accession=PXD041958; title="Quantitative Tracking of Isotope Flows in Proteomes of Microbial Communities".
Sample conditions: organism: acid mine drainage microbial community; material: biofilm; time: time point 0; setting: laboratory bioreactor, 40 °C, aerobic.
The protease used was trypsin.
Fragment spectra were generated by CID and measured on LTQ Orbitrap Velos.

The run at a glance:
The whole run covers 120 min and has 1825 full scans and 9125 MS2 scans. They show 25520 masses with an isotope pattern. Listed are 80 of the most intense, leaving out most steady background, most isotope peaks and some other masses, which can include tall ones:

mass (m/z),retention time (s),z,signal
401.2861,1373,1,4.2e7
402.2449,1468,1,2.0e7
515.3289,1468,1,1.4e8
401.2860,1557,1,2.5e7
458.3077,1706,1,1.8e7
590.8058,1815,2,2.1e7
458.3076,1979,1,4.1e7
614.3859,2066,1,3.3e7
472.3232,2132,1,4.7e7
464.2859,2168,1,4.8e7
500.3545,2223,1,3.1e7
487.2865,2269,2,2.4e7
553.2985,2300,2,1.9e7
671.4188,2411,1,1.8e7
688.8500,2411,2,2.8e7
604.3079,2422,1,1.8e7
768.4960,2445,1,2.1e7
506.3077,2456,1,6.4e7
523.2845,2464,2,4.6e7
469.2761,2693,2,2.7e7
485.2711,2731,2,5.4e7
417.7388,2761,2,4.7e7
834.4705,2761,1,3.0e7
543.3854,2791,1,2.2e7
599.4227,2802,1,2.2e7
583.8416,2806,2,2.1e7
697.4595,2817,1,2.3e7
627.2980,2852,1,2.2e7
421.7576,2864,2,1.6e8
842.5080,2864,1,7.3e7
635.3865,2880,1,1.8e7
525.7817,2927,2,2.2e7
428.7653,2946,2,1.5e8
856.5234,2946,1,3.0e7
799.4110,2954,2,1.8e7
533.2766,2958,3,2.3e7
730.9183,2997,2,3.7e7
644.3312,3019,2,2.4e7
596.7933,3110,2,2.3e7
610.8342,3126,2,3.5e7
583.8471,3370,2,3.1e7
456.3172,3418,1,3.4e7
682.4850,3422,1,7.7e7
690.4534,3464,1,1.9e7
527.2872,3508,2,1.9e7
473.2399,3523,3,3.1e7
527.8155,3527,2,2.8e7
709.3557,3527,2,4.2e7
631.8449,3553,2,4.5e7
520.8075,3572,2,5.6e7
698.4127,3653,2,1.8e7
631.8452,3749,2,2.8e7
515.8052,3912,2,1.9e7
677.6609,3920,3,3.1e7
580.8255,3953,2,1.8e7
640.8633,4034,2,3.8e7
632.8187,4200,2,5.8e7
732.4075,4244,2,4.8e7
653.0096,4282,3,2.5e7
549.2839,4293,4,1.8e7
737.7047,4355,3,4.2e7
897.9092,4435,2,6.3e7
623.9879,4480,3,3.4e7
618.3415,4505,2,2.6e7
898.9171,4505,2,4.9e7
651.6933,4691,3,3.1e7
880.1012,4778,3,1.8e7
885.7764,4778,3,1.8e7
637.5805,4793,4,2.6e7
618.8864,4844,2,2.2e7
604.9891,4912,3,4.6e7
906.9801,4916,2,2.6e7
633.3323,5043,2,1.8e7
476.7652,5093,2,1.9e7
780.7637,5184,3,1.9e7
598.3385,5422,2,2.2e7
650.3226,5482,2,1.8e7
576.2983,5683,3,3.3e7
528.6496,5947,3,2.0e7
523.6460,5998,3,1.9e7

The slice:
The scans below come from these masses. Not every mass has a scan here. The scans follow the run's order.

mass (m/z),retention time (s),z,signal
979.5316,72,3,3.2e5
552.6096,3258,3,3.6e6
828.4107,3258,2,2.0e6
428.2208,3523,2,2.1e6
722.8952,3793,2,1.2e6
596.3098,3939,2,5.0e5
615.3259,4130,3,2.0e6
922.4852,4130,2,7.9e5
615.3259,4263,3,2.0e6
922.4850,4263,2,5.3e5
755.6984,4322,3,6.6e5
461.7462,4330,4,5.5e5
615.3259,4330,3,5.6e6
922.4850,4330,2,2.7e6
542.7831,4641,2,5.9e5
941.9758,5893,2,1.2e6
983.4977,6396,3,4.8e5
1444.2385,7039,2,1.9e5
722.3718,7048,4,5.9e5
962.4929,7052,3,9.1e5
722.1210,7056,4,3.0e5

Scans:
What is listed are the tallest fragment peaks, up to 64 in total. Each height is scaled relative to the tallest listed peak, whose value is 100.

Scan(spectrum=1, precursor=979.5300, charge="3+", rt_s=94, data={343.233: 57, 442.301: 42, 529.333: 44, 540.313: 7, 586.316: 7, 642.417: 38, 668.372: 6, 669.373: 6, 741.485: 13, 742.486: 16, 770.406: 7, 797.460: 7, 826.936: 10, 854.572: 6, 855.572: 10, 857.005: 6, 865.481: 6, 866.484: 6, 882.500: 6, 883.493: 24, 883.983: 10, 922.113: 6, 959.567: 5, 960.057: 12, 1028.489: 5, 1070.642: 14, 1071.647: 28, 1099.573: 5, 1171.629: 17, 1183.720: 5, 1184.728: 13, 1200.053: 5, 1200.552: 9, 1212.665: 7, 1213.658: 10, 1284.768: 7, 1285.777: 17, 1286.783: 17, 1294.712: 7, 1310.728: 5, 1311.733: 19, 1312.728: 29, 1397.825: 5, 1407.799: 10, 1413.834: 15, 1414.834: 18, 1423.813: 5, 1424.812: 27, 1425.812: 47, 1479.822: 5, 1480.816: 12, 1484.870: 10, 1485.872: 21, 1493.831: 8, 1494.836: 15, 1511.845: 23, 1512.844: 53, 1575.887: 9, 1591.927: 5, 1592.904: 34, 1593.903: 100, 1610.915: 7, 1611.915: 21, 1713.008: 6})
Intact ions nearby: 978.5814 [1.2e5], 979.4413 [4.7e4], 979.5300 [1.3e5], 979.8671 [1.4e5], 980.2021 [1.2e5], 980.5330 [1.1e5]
Putative peptide: NITNEELLELGVDVLIPAAIENQITSK
Confidence in the match: 60%
Could also be: another sequence or form [40%]
Peak assignments: y11 = 1171.629 | y11++ = 586.316 | y13 = 1397.825 | y15 = 1611.915 | y14-NH3 = 1479.822 | y15-H2O = 1593.903 | y15-H2O++ = 797.460

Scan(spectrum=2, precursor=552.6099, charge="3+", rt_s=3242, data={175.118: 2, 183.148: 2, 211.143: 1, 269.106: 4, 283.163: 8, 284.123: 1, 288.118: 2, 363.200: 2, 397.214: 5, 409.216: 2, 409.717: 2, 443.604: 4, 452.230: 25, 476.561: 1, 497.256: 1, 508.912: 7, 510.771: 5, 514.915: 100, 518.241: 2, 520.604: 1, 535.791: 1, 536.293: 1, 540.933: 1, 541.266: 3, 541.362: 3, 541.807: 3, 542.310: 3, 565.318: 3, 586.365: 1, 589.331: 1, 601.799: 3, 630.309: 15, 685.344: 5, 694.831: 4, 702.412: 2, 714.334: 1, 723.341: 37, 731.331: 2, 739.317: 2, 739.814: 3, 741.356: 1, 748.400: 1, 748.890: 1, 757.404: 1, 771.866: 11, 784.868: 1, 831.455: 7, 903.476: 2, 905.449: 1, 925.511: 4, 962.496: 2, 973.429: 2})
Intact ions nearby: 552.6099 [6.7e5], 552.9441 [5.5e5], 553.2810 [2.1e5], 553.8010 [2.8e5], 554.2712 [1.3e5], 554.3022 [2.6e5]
Putative peptide: LPGEGTGPEICEAARR
Confidence in the match: 90%
Peak assignments: y1 = 175.118 | y7++ = 409.717 | y11++ = 601.799 | y12++ = 630.309 | y13++ = 694.831 | y14++ = 723.341 | y15++ = 771.866 | y15+++ = 514.915 | b2 = 211.143 | b15++ = 741.356 | y14-H2O++ = 714.334 | a2 = 183.148 | int(PGE) = 284.123 | int(EGT) = 288.118

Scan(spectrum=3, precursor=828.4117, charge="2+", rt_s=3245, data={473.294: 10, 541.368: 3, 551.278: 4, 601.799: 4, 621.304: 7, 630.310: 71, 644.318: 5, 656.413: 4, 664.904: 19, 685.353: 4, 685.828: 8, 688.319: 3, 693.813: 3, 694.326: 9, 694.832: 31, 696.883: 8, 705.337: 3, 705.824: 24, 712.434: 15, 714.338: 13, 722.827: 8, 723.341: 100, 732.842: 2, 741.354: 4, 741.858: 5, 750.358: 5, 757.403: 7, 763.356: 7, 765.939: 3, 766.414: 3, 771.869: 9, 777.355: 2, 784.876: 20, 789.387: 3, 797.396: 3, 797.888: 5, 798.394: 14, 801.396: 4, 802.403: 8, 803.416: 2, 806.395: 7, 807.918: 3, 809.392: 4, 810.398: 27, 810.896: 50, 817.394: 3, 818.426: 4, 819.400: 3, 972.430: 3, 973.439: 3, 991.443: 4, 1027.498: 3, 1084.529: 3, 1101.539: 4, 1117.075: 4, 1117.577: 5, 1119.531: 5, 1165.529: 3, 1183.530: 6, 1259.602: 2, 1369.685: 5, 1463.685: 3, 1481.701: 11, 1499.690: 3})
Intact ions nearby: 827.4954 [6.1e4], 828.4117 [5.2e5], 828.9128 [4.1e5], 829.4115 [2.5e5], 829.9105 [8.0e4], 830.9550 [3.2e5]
The same neutral mass as scan 2, in a different charge state and at about the same time. Recurring here: scan 2's b15++, y11++, y12++, y13++, y14++ and y15++.
Putative peptide: LPGEGTGPEICEAARR
Confidence in the match: 99%
Peak assignments: y4 = 473.294 | y6 = 705.337 | y7 = 818.426 | y10 = 1101.539 | y10++ = 551.278 | y11++ = 601.799 | y12 = 1259.602 | y12++ = 630.310 | y13++ = 694.832 | y14++ = 723.341 | y15++ = 771.869 | b12 = 1183.530 | b15 = 1481.701 | b15++ = 741.354 | y6-NH3 = 688.319 | y7-NH3 = 801.396 | y9-NH3 = 1027.498 | y10-NH3 = 1084.529 | y12-H2O++ = 621.304 | y13-H2O++ = 685.828 | y14-H2O++ = 714.338 | y15-NH3++ = 763.356 | b12-H2O = 1165.529 | b15-H2O = 1463.685 | b15-NH3++ = 732.842 | p-H2O++ = 819.400 | b15++ isotope = 741.858

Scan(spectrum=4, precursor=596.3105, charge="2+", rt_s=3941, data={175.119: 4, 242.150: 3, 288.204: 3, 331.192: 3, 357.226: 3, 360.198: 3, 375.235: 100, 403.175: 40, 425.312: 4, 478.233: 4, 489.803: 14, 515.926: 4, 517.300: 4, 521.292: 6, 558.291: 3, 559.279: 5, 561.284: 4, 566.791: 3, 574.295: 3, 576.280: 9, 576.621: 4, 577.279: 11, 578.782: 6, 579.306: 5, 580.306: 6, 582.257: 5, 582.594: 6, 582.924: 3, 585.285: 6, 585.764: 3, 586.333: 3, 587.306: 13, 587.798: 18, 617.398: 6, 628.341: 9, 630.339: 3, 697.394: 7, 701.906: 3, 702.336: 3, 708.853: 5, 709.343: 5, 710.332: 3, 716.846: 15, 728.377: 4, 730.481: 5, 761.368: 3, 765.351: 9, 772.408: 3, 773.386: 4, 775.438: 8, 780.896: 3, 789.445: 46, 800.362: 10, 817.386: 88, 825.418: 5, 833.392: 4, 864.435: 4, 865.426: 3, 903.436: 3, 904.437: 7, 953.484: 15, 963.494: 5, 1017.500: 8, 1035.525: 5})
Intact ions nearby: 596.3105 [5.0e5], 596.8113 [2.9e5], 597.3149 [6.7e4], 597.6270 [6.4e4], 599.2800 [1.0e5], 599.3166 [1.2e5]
Putative peptide: RMDSVLDSLR
Confidence in the match: 98%
Peak assignments: y1 = 175.119 | y2 = 288.204 | y3 = 375.235 | y7 = 789.445 | b3 = 403.175 | b7 = 817.386 | b9 = 1017.500 | y3-H2O = 357.226 | b7-NH3 = 800.362 | p-H2O++ = 587.306 | p-NH3++ = 587.798

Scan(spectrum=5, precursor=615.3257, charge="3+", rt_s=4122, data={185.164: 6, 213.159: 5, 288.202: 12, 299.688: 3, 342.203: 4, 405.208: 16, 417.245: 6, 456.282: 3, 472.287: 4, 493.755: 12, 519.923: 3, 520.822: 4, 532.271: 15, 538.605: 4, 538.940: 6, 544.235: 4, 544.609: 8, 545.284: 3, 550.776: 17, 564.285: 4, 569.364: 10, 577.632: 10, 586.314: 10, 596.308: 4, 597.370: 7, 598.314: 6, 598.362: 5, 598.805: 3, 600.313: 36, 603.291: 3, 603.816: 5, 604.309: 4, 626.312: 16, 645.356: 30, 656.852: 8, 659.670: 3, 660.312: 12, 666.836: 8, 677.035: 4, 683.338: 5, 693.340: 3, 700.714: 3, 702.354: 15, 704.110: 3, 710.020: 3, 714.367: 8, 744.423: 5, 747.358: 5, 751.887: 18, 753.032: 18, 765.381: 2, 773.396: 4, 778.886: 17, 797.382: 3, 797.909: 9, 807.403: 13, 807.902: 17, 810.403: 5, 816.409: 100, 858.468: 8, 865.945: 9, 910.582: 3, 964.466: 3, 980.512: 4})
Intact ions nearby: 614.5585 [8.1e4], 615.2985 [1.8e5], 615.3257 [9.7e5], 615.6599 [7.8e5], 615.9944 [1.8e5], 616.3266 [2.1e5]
Putative peptide: IVEVAHHAENVLN[+0.9840]Q[+0.9840]LR
Confidence in the match: 99%
Peak assignments: y2 = 288.202 | y3 = 417.245 | y4 = 532.271 | y5 = 645.356 | y6 = 744.423 | y7 = 858.468 | y11++ = 666.836 | y12++ = 702.354 | y13++ = 751.887 | y14++ = 816.409 | y14+++ = 544.609 | y15++ = 865.945 | y15+++ = 577.632 | b2 = 213.159 | b3 = 342.203 | b9++ = 493.755 | b10++ = 550.776 | b11++ = 600.313 | b12++ = 656.852 | b13++ = 714.367 | b14++ = 778.886 | y14-H2O++ = 807.403 | y14-NH3++ = 807.902 | a2 = 185.164

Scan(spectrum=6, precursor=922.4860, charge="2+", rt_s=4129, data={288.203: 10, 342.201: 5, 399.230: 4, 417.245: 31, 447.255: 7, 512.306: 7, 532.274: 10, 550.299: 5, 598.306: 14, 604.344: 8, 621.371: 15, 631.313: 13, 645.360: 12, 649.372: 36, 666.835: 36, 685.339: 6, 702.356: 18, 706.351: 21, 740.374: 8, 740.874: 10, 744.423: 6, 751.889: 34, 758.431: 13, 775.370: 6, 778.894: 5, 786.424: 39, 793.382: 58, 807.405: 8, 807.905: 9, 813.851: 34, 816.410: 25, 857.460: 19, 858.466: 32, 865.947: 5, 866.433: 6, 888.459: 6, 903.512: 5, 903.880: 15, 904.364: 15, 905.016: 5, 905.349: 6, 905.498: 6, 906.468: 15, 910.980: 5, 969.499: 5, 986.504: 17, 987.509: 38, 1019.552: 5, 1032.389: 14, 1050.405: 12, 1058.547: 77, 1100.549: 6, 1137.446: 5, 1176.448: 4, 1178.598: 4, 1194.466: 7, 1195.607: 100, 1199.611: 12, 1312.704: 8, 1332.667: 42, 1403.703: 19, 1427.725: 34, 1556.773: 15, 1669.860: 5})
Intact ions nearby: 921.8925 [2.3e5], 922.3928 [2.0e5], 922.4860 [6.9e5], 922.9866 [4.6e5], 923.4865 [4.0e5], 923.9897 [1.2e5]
The same neutral mass as scan 5, at another charge and at about the same time. The peaks in common include scan 5's y5, y6, y7, y11++, y12++, y13++, y14++ and y15++.
Putative peptide: IVEVAHHAENVLN[+0.9840]Q[+0.9840]LR
Confidence in the match: 99%
Peak assignments: y2 = 288.203 | y3 = 417.245 | y4 = 532.274 | y5 = 645.360 | y6 = 744.423 | y7 = 858.466 | y8 = 987.509 | y9 = 1058.547 | y10 = 1195.607 | y10++ = 598.306 | y11 = 1332.667 | y11++ = 666.835 | y12 = 1403.703 | y12++ = 702.356 | y13++ = 751.889 | y14++ = 816.410 | y15++ = 865.947 | b3 = 342.201 | b5 = 512.306 | b6 = 649.372 | b7 = 786.424 | b8 = 857.460 | b9 = 986.504 | b10 = 1100.549 | b11 = 1199.611 | b12 = 1312.704 | b13 = 1427.725 | b14 = 1556.773 | b14++ = 778.894 | b15 = 1669.860 | y8-H2O = 969.499 | y14-H2O++ = 807.405 | y14-NH3++ = 807.905 | a6 = 621.371 | a7 = 758.431

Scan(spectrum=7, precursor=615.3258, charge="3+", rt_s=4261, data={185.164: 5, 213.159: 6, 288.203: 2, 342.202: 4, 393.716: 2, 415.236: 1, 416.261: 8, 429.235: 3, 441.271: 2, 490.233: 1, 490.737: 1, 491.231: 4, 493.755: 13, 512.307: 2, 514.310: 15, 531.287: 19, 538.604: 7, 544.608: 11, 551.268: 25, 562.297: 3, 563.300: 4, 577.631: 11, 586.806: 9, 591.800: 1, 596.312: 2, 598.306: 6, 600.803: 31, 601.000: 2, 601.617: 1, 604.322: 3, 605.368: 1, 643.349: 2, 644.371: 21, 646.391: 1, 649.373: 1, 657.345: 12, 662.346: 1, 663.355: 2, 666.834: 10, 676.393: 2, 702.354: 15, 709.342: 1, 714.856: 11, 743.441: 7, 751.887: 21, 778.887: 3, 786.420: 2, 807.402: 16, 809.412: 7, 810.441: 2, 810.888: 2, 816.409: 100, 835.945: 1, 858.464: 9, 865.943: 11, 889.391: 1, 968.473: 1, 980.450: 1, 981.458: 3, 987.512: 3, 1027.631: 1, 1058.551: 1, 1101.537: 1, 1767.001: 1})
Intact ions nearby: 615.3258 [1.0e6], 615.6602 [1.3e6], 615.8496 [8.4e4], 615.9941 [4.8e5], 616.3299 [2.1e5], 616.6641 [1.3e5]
The same precursor as scan 5, but 2 min later. A modification may sit on another residue here, which would move the fragments between the two sites. Shared peaks include that scan's y7, y11++, y12++, y13++, y14++, y14+++, y15++ and y15+++.
Putative peptide: IVEVAHHAEN[+0.9840]VLN[+0.9840]QLR
Confidence in the match: 98%
Peak assignments: y2 = 288.203 | y3 = 416.261 | y4 = 531.287 | y5 = 644.371 | y6 = 743.441 | y7 = 858.464 | y8 = 987.512 | y9 = 1058.551 | y10++ = 598.306 | y11++ = 666.834 | y12++ = 702.354 | y13++ = 751.887 | y14++ = 816.409 | y14+++ = 544.608 | y15++ = 865.943 | y15+++ = 577.631 | b2 = 213.159 | b3 = 342.202 | b4 = 441.271 | b5 = 512.307 | b7 = 786.420 | b7++ = 393.716 | b8++ = 429.235 | b9++ = 493.755 | b10 = 1101.537 | b10++ = 551.268 | b11++ = 600.803 | b12++ = 657.345 | b13++ = 714.856 | b14++ = 778.887 | y14-H2O++ = 807.402 | b11-H2O++ = 591.800 | a2 = 185.164

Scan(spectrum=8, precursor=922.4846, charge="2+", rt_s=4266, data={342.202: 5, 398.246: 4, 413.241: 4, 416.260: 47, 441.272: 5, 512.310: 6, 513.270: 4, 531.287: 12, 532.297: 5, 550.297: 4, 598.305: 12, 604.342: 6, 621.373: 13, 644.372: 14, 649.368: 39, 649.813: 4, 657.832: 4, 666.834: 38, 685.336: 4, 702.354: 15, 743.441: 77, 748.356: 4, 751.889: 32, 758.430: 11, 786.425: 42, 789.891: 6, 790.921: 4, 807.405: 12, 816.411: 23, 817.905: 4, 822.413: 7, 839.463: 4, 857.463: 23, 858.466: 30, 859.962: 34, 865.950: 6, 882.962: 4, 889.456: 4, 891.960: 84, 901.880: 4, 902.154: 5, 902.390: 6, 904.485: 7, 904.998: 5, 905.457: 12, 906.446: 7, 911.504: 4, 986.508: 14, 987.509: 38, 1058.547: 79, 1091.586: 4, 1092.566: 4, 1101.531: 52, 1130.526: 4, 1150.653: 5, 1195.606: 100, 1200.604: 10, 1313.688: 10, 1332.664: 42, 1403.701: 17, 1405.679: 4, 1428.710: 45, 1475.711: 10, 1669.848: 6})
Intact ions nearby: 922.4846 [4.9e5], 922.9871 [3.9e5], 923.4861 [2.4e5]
Same neutral mass as scan 5, in a different charge state, but 2 min later. A modification may sit on another residue here, which would move the fragments between the two sites. Recurring here: that scan's b3, y7, y11++, y12++, y13++, y14++ and y15++.
Putative peptide: IVEVAHHAEN[+0.9840]VLN[+0.9840]QLR
Confidence in the match: 99%
Peak assignments: y3 = 416.260 | y4 = 531.287 | y5 = 644.372 | y6 = 743.441 | y7 = 858.466 | y8 = 987.509 | y9 = 1058.547 | y10 = 1195.606 | y10++ = 598.305 | y11 = 1332.664 | y11++ = 666.834 | y12 = 1403.701 | y12++ = 702.354 | y13++ = 751.889 | y14++ = 816.411 | y15++ = 865.950 | b3 = 342.202 | b4 = 441.272 | b5 = 512.310 | b6 = 649.368 | b7 = 786.425 | b8 = 857.463 | b9 = 986.508 | b10 = 1101.531 | b11 = 1200.604 | b12 = 1313.688 | b13 = 1428.710 | b15 = 1669.848 | y11-H2O++ = 657.832 | y14-H2O++ = 807.405 | a6 = 621.373 | a7 = 758.430

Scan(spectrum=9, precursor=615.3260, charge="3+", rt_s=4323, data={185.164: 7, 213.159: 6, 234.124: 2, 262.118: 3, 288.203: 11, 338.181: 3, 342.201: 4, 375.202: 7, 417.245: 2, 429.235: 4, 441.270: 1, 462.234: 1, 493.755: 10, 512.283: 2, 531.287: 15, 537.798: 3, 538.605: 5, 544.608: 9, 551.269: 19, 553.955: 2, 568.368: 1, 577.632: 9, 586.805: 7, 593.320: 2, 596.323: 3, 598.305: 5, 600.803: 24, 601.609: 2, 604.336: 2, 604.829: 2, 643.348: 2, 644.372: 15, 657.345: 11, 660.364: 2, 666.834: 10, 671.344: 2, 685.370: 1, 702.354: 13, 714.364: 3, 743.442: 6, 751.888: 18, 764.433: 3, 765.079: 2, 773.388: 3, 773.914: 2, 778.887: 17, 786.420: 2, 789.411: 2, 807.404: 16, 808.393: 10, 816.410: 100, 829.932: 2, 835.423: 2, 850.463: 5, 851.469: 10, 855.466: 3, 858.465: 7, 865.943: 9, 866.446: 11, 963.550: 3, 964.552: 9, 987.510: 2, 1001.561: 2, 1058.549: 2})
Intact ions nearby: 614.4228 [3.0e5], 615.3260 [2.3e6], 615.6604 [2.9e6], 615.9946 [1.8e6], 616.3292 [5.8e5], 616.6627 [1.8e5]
Same precursor as scan 7. A modification may sit on another residue here, which would move the fragments between the two sites. Recurring here: that scan's y10++, y11++, y12++, y13++, y14++, y14+++, y15++ and y15+++.
Putative peptide: IVEVAHHAEN[+0.9840]VLNQ[+0.9840]LR
Confidence in the match: 99%
Peak assignments: y2 = 288.203 | y3 = 417.245 | y4 = 531.287 | y5 = 644.372 | y6 = 743.442 | y7 = 858.465 | y8 = 987.510 | y9 = 1058.549 | y10++ = 598.305 | y11++ = 666.834 | y12++ = 702.354 | y13++ = 751.888 | y14++ = 816.410 | y14+++ = 544.608 | y15++ = 865.943 | y15+++ = 577.632 | b2 = 213.159 | b3 = 342.201 | b4 = 441.270 | b7 = 786.420 | b8++ = 429.235 | b9++ = 493.755 | b10++ = 551.269 | b11++ = 600.803 | b12++ = 657.345 | b13++ = 714.364 | b14++ = 778.887 | b15++ = 835.423 | y14-H2O++ = 807.404 | a2 = 185.164 | y15++ isotope = 866.446

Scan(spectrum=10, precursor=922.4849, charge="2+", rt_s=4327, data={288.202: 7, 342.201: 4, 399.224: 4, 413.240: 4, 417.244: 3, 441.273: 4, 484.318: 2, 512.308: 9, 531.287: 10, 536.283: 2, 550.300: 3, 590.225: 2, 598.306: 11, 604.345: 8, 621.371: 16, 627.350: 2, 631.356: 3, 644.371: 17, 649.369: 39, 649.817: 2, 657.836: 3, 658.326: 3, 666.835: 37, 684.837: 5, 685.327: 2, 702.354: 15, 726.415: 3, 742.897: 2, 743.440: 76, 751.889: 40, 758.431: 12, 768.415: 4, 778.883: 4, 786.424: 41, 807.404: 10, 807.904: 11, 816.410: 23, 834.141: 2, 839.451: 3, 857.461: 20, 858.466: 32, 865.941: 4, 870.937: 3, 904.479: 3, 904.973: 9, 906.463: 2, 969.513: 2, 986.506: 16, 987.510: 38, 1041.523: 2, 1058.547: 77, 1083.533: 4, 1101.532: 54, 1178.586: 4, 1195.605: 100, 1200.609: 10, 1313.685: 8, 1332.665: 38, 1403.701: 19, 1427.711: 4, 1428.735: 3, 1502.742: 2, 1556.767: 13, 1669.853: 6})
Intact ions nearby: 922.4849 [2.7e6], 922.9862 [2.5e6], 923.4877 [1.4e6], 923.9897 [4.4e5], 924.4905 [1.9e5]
The same neutral mass as scan 5, at another charge, but 3 min later. A modification may sit on another residue here, which would move the fragments between the two sites. Shared peaks include scan 5's y2, y3, y7, y11++, y12++, y13++, y14++ and y15++.
Putative peptide: IVEVAHHAEN[+0.9840]VLNQ[+0.9840]LR
Confidence in the match: 99%
Peak assignments: y2 = 288.202 | y3 = 417.244 | y4 = 531.287 | y5 = 644.371 | y6 = 743.440 | y7 = 858.466 | y8 = 987.510 | y9 = 1058.547 | y10 = 1195.605 | y10++ = 598.306 | y11 = 1332.665 | y11++ = 666.835 | y12 = 1403.701 | y12++ = 702.354 | y13++ = 751.889 | y14++ = 816.410 | y15++ = 865.941 | b3 = 342.201 | b4 = 441.273 | b5 = 512.308 | b6 = 649.369 | b7 = 786.424 | b8 = 857.461 | b9 = 986.506 | b10 = 1101.532 | b11 = 1200.609 | b12 = 1313.685 | b14 = 1556.767 | b14++ = 778.883 | b15 = 1669.853 | y5-NH3 = 627.350 | y6-NH3 = 726.415 | y9-NH3 = 1041.523 | y10-NH3 = 1178.586 | y11-H2O++ = 657.836 | y11-NH3++ = 658.326 | y14-H2O++ = 807.404 | b6-H2O = 631.356 | b7-H2O = 768.415 | b8-H2O = 839.451 | a6 = 621.371 | a7 = 758.431 | int(VEVA) = 399.224 | y14-H2O++ isotope = 807.904

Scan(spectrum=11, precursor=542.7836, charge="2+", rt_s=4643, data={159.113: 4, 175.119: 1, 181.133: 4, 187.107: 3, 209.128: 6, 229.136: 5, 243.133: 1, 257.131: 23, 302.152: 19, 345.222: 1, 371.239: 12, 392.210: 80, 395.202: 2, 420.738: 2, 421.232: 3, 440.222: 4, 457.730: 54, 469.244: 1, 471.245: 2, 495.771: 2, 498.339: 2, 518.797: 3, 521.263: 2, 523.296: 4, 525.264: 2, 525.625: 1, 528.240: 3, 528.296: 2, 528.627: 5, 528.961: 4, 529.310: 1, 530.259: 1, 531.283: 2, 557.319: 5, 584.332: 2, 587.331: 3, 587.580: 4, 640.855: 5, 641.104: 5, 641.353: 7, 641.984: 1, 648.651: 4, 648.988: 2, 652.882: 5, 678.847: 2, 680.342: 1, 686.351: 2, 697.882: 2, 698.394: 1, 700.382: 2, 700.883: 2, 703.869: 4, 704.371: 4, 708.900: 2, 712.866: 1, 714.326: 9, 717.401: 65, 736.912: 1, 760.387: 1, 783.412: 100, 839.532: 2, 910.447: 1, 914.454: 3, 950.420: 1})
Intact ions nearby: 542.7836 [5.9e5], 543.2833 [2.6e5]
Putative peptide: GLMPEWPVR
Confidence in the match: 99%
Peak assignments: y1 = 175.119 | y3 = 371.239 | y4 = 557.319 | y6 = 783.412 | y6++ = 392.210 | y7 = 914.454 | y7++ = 457.730 | b3 = 302.152 | b6 = 714.326 | b8 = 910.447

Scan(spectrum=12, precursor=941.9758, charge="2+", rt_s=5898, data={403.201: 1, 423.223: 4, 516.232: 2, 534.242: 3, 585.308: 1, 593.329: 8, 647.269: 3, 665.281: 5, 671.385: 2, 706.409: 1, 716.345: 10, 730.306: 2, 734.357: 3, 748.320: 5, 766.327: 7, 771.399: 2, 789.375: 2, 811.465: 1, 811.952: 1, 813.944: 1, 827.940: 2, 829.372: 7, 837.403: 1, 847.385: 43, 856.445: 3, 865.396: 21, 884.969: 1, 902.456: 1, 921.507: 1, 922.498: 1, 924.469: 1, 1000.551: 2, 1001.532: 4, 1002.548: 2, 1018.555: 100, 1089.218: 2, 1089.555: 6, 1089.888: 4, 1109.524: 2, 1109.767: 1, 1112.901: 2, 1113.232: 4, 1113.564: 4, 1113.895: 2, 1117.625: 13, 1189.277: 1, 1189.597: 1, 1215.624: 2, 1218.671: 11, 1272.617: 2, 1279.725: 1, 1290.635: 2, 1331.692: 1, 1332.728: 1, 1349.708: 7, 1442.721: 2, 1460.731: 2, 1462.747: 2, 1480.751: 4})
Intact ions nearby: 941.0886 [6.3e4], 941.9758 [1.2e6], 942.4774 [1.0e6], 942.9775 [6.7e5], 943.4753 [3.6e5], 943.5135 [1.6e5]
Putative peptide: TAMVMMTVPNTLGLFEK
Confidence in the match: 99%
Peak assignments: y3 = 423.223 | y5 = 593.329 | y6 = 706.409 | y8 = 921.507 | y9 = 1018.555 | y10 = 1117.625 | y11 = 1218.671 | y12 = 1349.708 | y13 = 1480.751 | b4 = 403.201 | b5 = 534.242 | b6 = 665.281 | b7 = 766.327 | b8 = 865.396 | b12 = 1290.635 | b14 = 1460.731 | y9-H2O = 1000.551 | y9-NH3 = 1001.532 | y12-H2O = 1331.692 | y13-H2O = 1462.747 | b5-H2O = 516.232 | b6-H2O = 647.269 | b7-H2O = 748.320 | b8-H2O = 847.385 | b12-H2O = 1272.617 | b14-H2O = 1442.721 | a8 = 837.403

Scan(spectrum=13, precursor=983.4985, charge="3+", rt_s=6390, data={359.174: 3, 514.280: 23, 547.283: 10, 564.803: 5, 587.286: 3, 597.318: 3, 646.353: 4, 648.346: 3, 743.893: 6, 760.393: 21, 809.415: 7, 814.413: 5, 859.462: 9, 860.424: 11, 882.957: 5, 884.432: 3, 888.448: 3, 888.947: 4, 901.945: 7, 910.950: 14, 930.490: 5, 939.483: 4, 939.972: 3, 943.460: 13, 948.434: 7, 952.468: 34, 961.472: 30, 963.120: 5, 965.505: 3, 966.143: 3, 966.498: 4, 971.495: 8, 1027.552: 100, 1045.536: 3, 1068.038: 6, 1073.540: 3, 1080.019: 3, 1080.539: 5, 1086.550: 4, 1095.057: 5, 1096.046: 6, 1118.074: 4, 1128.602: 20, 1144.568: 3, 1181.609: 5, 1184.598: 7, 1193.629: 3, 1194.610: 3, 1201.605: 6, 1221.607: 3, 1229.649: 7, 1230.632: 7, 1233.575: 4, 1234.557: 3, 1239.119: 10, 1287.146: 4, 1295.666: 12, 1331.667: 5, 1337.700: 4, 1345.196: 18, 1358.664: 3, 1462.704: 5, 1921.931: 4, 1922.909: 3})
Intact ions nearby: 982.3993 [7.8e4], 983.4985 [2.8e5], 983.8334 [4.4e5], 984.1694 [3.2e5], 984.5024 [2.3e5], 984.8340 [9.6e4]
Putative peptide: MQVLDQVEQLFMKETTPAVNVGDTVR
Confidence in the match: 99%
Peak assignments: y5 = 547.283 | y6 = 646.353 | y7 = 760.393 | y8 = 859.462 | y9 = 930.490 | y10 = 1027.552 | y10++ = 514.280 | y11 = 1128.602 | y11++ = 564.803 | y12 = 1229.649 | y14++ = 743.893 | y15++ = 809.415 | y16++ = 882.957 | y17++ = 939.483 | y19++ = 1068.038 | y21++ = 1181.609 | y22++ = 1239.119 | y23++ = 1295.666 | y24++ = 1345.196 | b3 = 359.174 | b5 = 587.286 | b7 = 814.413 | b8 = 943.460 | b10 = 1184.598 | b11 = 1331.667 | b12 = 1462.704 | b14++ = 860.424 | b15++ = 910.950 | b16 = 1921.931 | b16++ = 961.472 | b19++ = 1095.057 | b21++ = 1201.605 | y23-NH3++ = 1287.146 | b15-H2O++ = 901.945 | b16-H2O++ = 952.468 | b19-NH3++ = 1086.550 | b22-NH3++ = 1221.607

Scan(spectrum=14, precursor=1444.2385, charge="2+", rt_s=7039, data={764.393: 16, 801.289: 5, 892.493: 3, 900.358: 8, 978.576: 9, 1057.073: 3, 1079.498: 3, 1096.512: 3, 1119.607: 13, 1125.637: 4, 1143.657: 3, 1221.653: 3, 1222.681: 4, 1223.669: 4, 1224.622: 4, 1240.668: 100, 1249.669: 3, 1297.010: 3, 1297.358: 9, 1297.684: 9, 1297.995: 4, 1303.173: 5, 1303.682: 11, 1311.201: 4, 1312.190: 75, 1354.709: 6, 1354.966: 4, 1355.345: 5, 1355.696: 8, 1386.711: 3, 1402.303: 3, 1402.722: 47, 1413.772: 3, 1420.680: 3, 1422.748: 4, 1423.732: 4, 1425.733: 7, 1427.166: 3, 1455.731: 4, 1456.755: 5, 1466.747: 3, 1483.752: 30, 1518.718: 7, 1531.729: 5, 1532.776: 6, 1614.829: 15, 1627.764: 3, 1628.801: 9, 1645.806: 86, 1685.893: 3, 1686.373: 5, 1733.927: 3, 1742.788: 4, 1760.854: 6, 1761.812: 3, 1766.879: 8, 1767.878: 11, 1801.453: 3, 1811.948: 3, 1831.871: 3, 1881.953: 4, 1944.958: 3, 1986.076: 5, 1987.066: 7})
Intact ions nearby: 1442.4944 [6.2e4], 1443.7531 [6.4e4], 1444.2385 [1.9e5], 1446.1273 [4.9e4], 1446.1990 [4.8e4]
Putative peptide: FDRGPVAVVLADNEPGELLEAFEELR selected as M+2
Confidence in the match: 90%
Peak assignments: y6 = 764.393 | y9 = 1119.607 | y12 = 1402.722 | y14 = 1645.806 | y16 = 1831.871 | y17 = 1944.958 | y24++ = 1312.190 | b11 = 1125.637 | b12 = 1240.668 | b13 = 1354.709 | b14 = 1483.752 | b17 = 1766.879 | y24-H2O++ = 1303.173 | y24-NH3++ = 1303.682 | b17 isotope = 1767.878

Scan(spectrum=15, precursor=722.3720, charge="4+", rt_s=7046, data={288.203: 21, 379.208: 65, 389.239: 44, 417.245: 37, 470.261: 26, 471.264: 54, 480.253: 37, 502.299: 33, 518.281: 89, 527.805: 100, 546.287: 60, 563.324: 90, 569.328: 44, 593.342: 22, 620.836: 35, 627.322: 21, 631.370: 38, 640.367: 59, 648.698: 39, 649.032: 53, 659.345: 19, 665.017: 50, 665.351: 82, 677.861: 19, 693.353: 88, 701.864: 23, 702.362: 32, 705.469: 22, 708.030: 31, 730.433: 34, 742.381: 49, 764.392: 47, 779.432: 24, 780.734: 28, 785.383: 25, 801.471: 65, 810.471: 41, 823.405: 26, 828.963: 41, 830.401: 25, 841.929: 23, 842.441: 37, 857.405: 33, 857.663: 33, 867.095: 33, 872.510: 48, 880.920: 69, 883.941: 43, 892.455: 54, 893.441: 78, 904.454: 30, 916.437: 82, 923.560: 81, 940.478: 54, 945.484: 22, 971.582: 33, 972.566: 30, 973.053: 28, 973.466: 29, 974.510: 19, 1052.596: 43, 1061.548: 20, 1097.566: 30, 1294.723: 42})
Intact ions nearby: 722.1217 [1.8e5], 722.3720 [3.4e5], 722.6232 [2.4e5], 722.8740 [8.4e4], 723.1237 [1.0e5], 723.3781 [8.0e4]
Putative peptide: FDRGPVAVVLADNEPGELLEAFEELR selected as M+1
Confidence in the match: 99%
Peak assignments: y2 = 288.203 | y3 = 417.245 | y4 = 546.287 | y5 = 693.353 | y6 = 764.392 | y7 = 893.441 | y12++ = 701.864 | y14++ = 823.405 | y15++ = 880.920 | y16++ = 916.437 | b9++ = 471.264 | b10++ = 527.805 | b11++ = 563.324 | b12++ = 620.836 | b13++ = 677.861 | b14++ = 742.381 | b17++ = 883.941 | b18++ = 940.478 | b20++ = 1061.548 | y12++ isotope = 702.362

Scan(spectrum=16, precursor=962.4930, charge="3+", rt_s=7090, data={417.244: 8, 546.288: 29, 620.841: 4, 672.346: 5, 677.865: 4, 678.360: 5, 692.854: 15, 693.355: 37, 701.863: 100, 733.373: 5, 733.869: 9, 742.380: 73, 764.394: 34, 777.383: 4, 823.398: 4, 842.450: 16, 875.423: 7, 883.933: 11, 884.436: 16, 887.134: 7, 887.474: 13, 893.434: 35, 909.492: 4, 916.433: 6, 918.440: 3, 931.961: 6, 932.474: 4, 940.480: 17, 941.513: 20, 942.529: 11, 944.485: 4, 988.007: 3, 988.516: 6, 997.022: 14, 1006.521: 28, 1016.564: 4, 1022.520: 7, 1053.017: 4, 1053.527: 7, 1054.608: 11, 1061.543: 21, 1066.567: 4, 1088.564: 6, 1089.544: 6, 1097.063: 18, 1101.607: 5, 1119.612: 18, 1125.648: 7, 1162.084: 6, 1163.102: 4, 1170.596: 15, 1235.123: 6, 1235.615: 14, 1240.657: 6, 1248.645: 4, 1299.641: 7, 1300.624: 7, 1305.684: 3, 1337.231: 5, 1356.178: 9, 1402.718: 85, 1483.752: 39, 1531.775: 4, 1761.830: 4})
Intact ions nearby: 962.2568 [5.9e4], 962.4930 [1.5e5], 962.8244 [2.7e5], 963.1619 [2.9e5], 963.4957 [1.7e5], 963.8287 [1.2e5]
Putative peptide: FDRGPVAVVLADNEPGELLEAFEELR
Confidence in the match: 99%
Peak assignments: y3 = 417.244 | y4 = 546.288 | y5 = 693.355 | y6 = 764.394 | y7 = 893.434 | y8 = 1006.521 | y9 = 1119.612 | y10 = 1248.645 | y12 = 1402.718 | y12++ = 701.863 | y13 = 1531.775 | y14++ = 823.398 | y16++ = 916.433 | y18++ = 1022.520 | b6 = 672.346 | b8 = 842.450 | b9 = 941.513 | b10 = 1054.608 | b11 = 1125.648 | b12 = 1240.657 | b12++ = 620.841 | b13++ = 677.865 | b14 = 1483.752 | b14++ = 742.380 | b17++ = 883.933 | b18++ = 940.480 | b19++ = 997.022 | b20++ = 1061.543 | b21++ = 1097.063 | b22++ = 1170.596 | b23++ = 1235.123 | b24++ = 1299.641 | b25++ = 1356.178 | y7-H2O = 875.423 | y8-H2O = 988.516 | y12-H2O++ = 692.854 | b14-H2O++ = 733.373 | b14-NH3++ = 733.869 | b18-NH3++ = 931.961 | b19-H2O++ = 988.007 | b22-NH3++ = 1162.084 | b13++ isotope = 678.360 | b17++ isotope = 884.436 | b23++ isotope = 1235.615

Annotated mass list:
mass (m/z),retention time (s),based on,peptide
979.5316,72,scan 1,NITNEELLELGVDVLIPAAIENQITSK (uncertain)
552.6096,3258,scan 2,LPGEGTGPEICEAARR
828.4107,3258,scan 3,LPGEGTGPEICEAARR
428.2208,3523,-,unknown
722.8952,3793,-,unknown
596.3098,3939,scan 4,RMDSVLDSLR
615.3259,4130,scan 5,IVEVAHHAENVLN[+0.9840]Q[+0.9840]LR
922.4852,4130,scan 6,IVEVAHHAENVLN[+0.9840]Q[+0.9840]LR
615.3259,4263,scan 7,IVEVAHHAEN[+0.9840]VLN[+0.9840]QLR
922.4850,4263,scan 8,IVEVAHHAEN[+0.9840]VLN[+0.9840]QLR
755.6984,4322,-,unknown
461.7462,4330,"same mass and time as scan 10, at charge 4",IVEVAHHAEN[+0.9840]VLNQ[+0.9840]LR
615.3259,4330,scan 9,IVEVAHHAEN[+0.9840]VLNQ[+0.9840]LR
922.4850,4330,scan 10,IVEVAHHAEN[+0.9840]VLNQ[+0.9840]LR
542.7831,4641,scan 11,GLMPEWPVR
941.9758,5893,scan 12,TAMVMMTVPNTLGLFEK
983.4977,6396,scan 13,MQVLDQVEQLFMKETTPAVNVGDTVR
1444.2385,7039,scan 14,FDRGPVAVVLADNEPGELLEAFEELR selected as M+2
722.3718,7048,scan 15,FDRGPVAVVLADNEPGELLEAFEELR selected as M+1
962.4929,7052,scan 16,FDRGPVAVVLADNEPGELLEAFEELR
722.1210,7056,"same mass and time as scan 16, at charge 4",FDRGPVAVVLADNEPGELLEAFEELR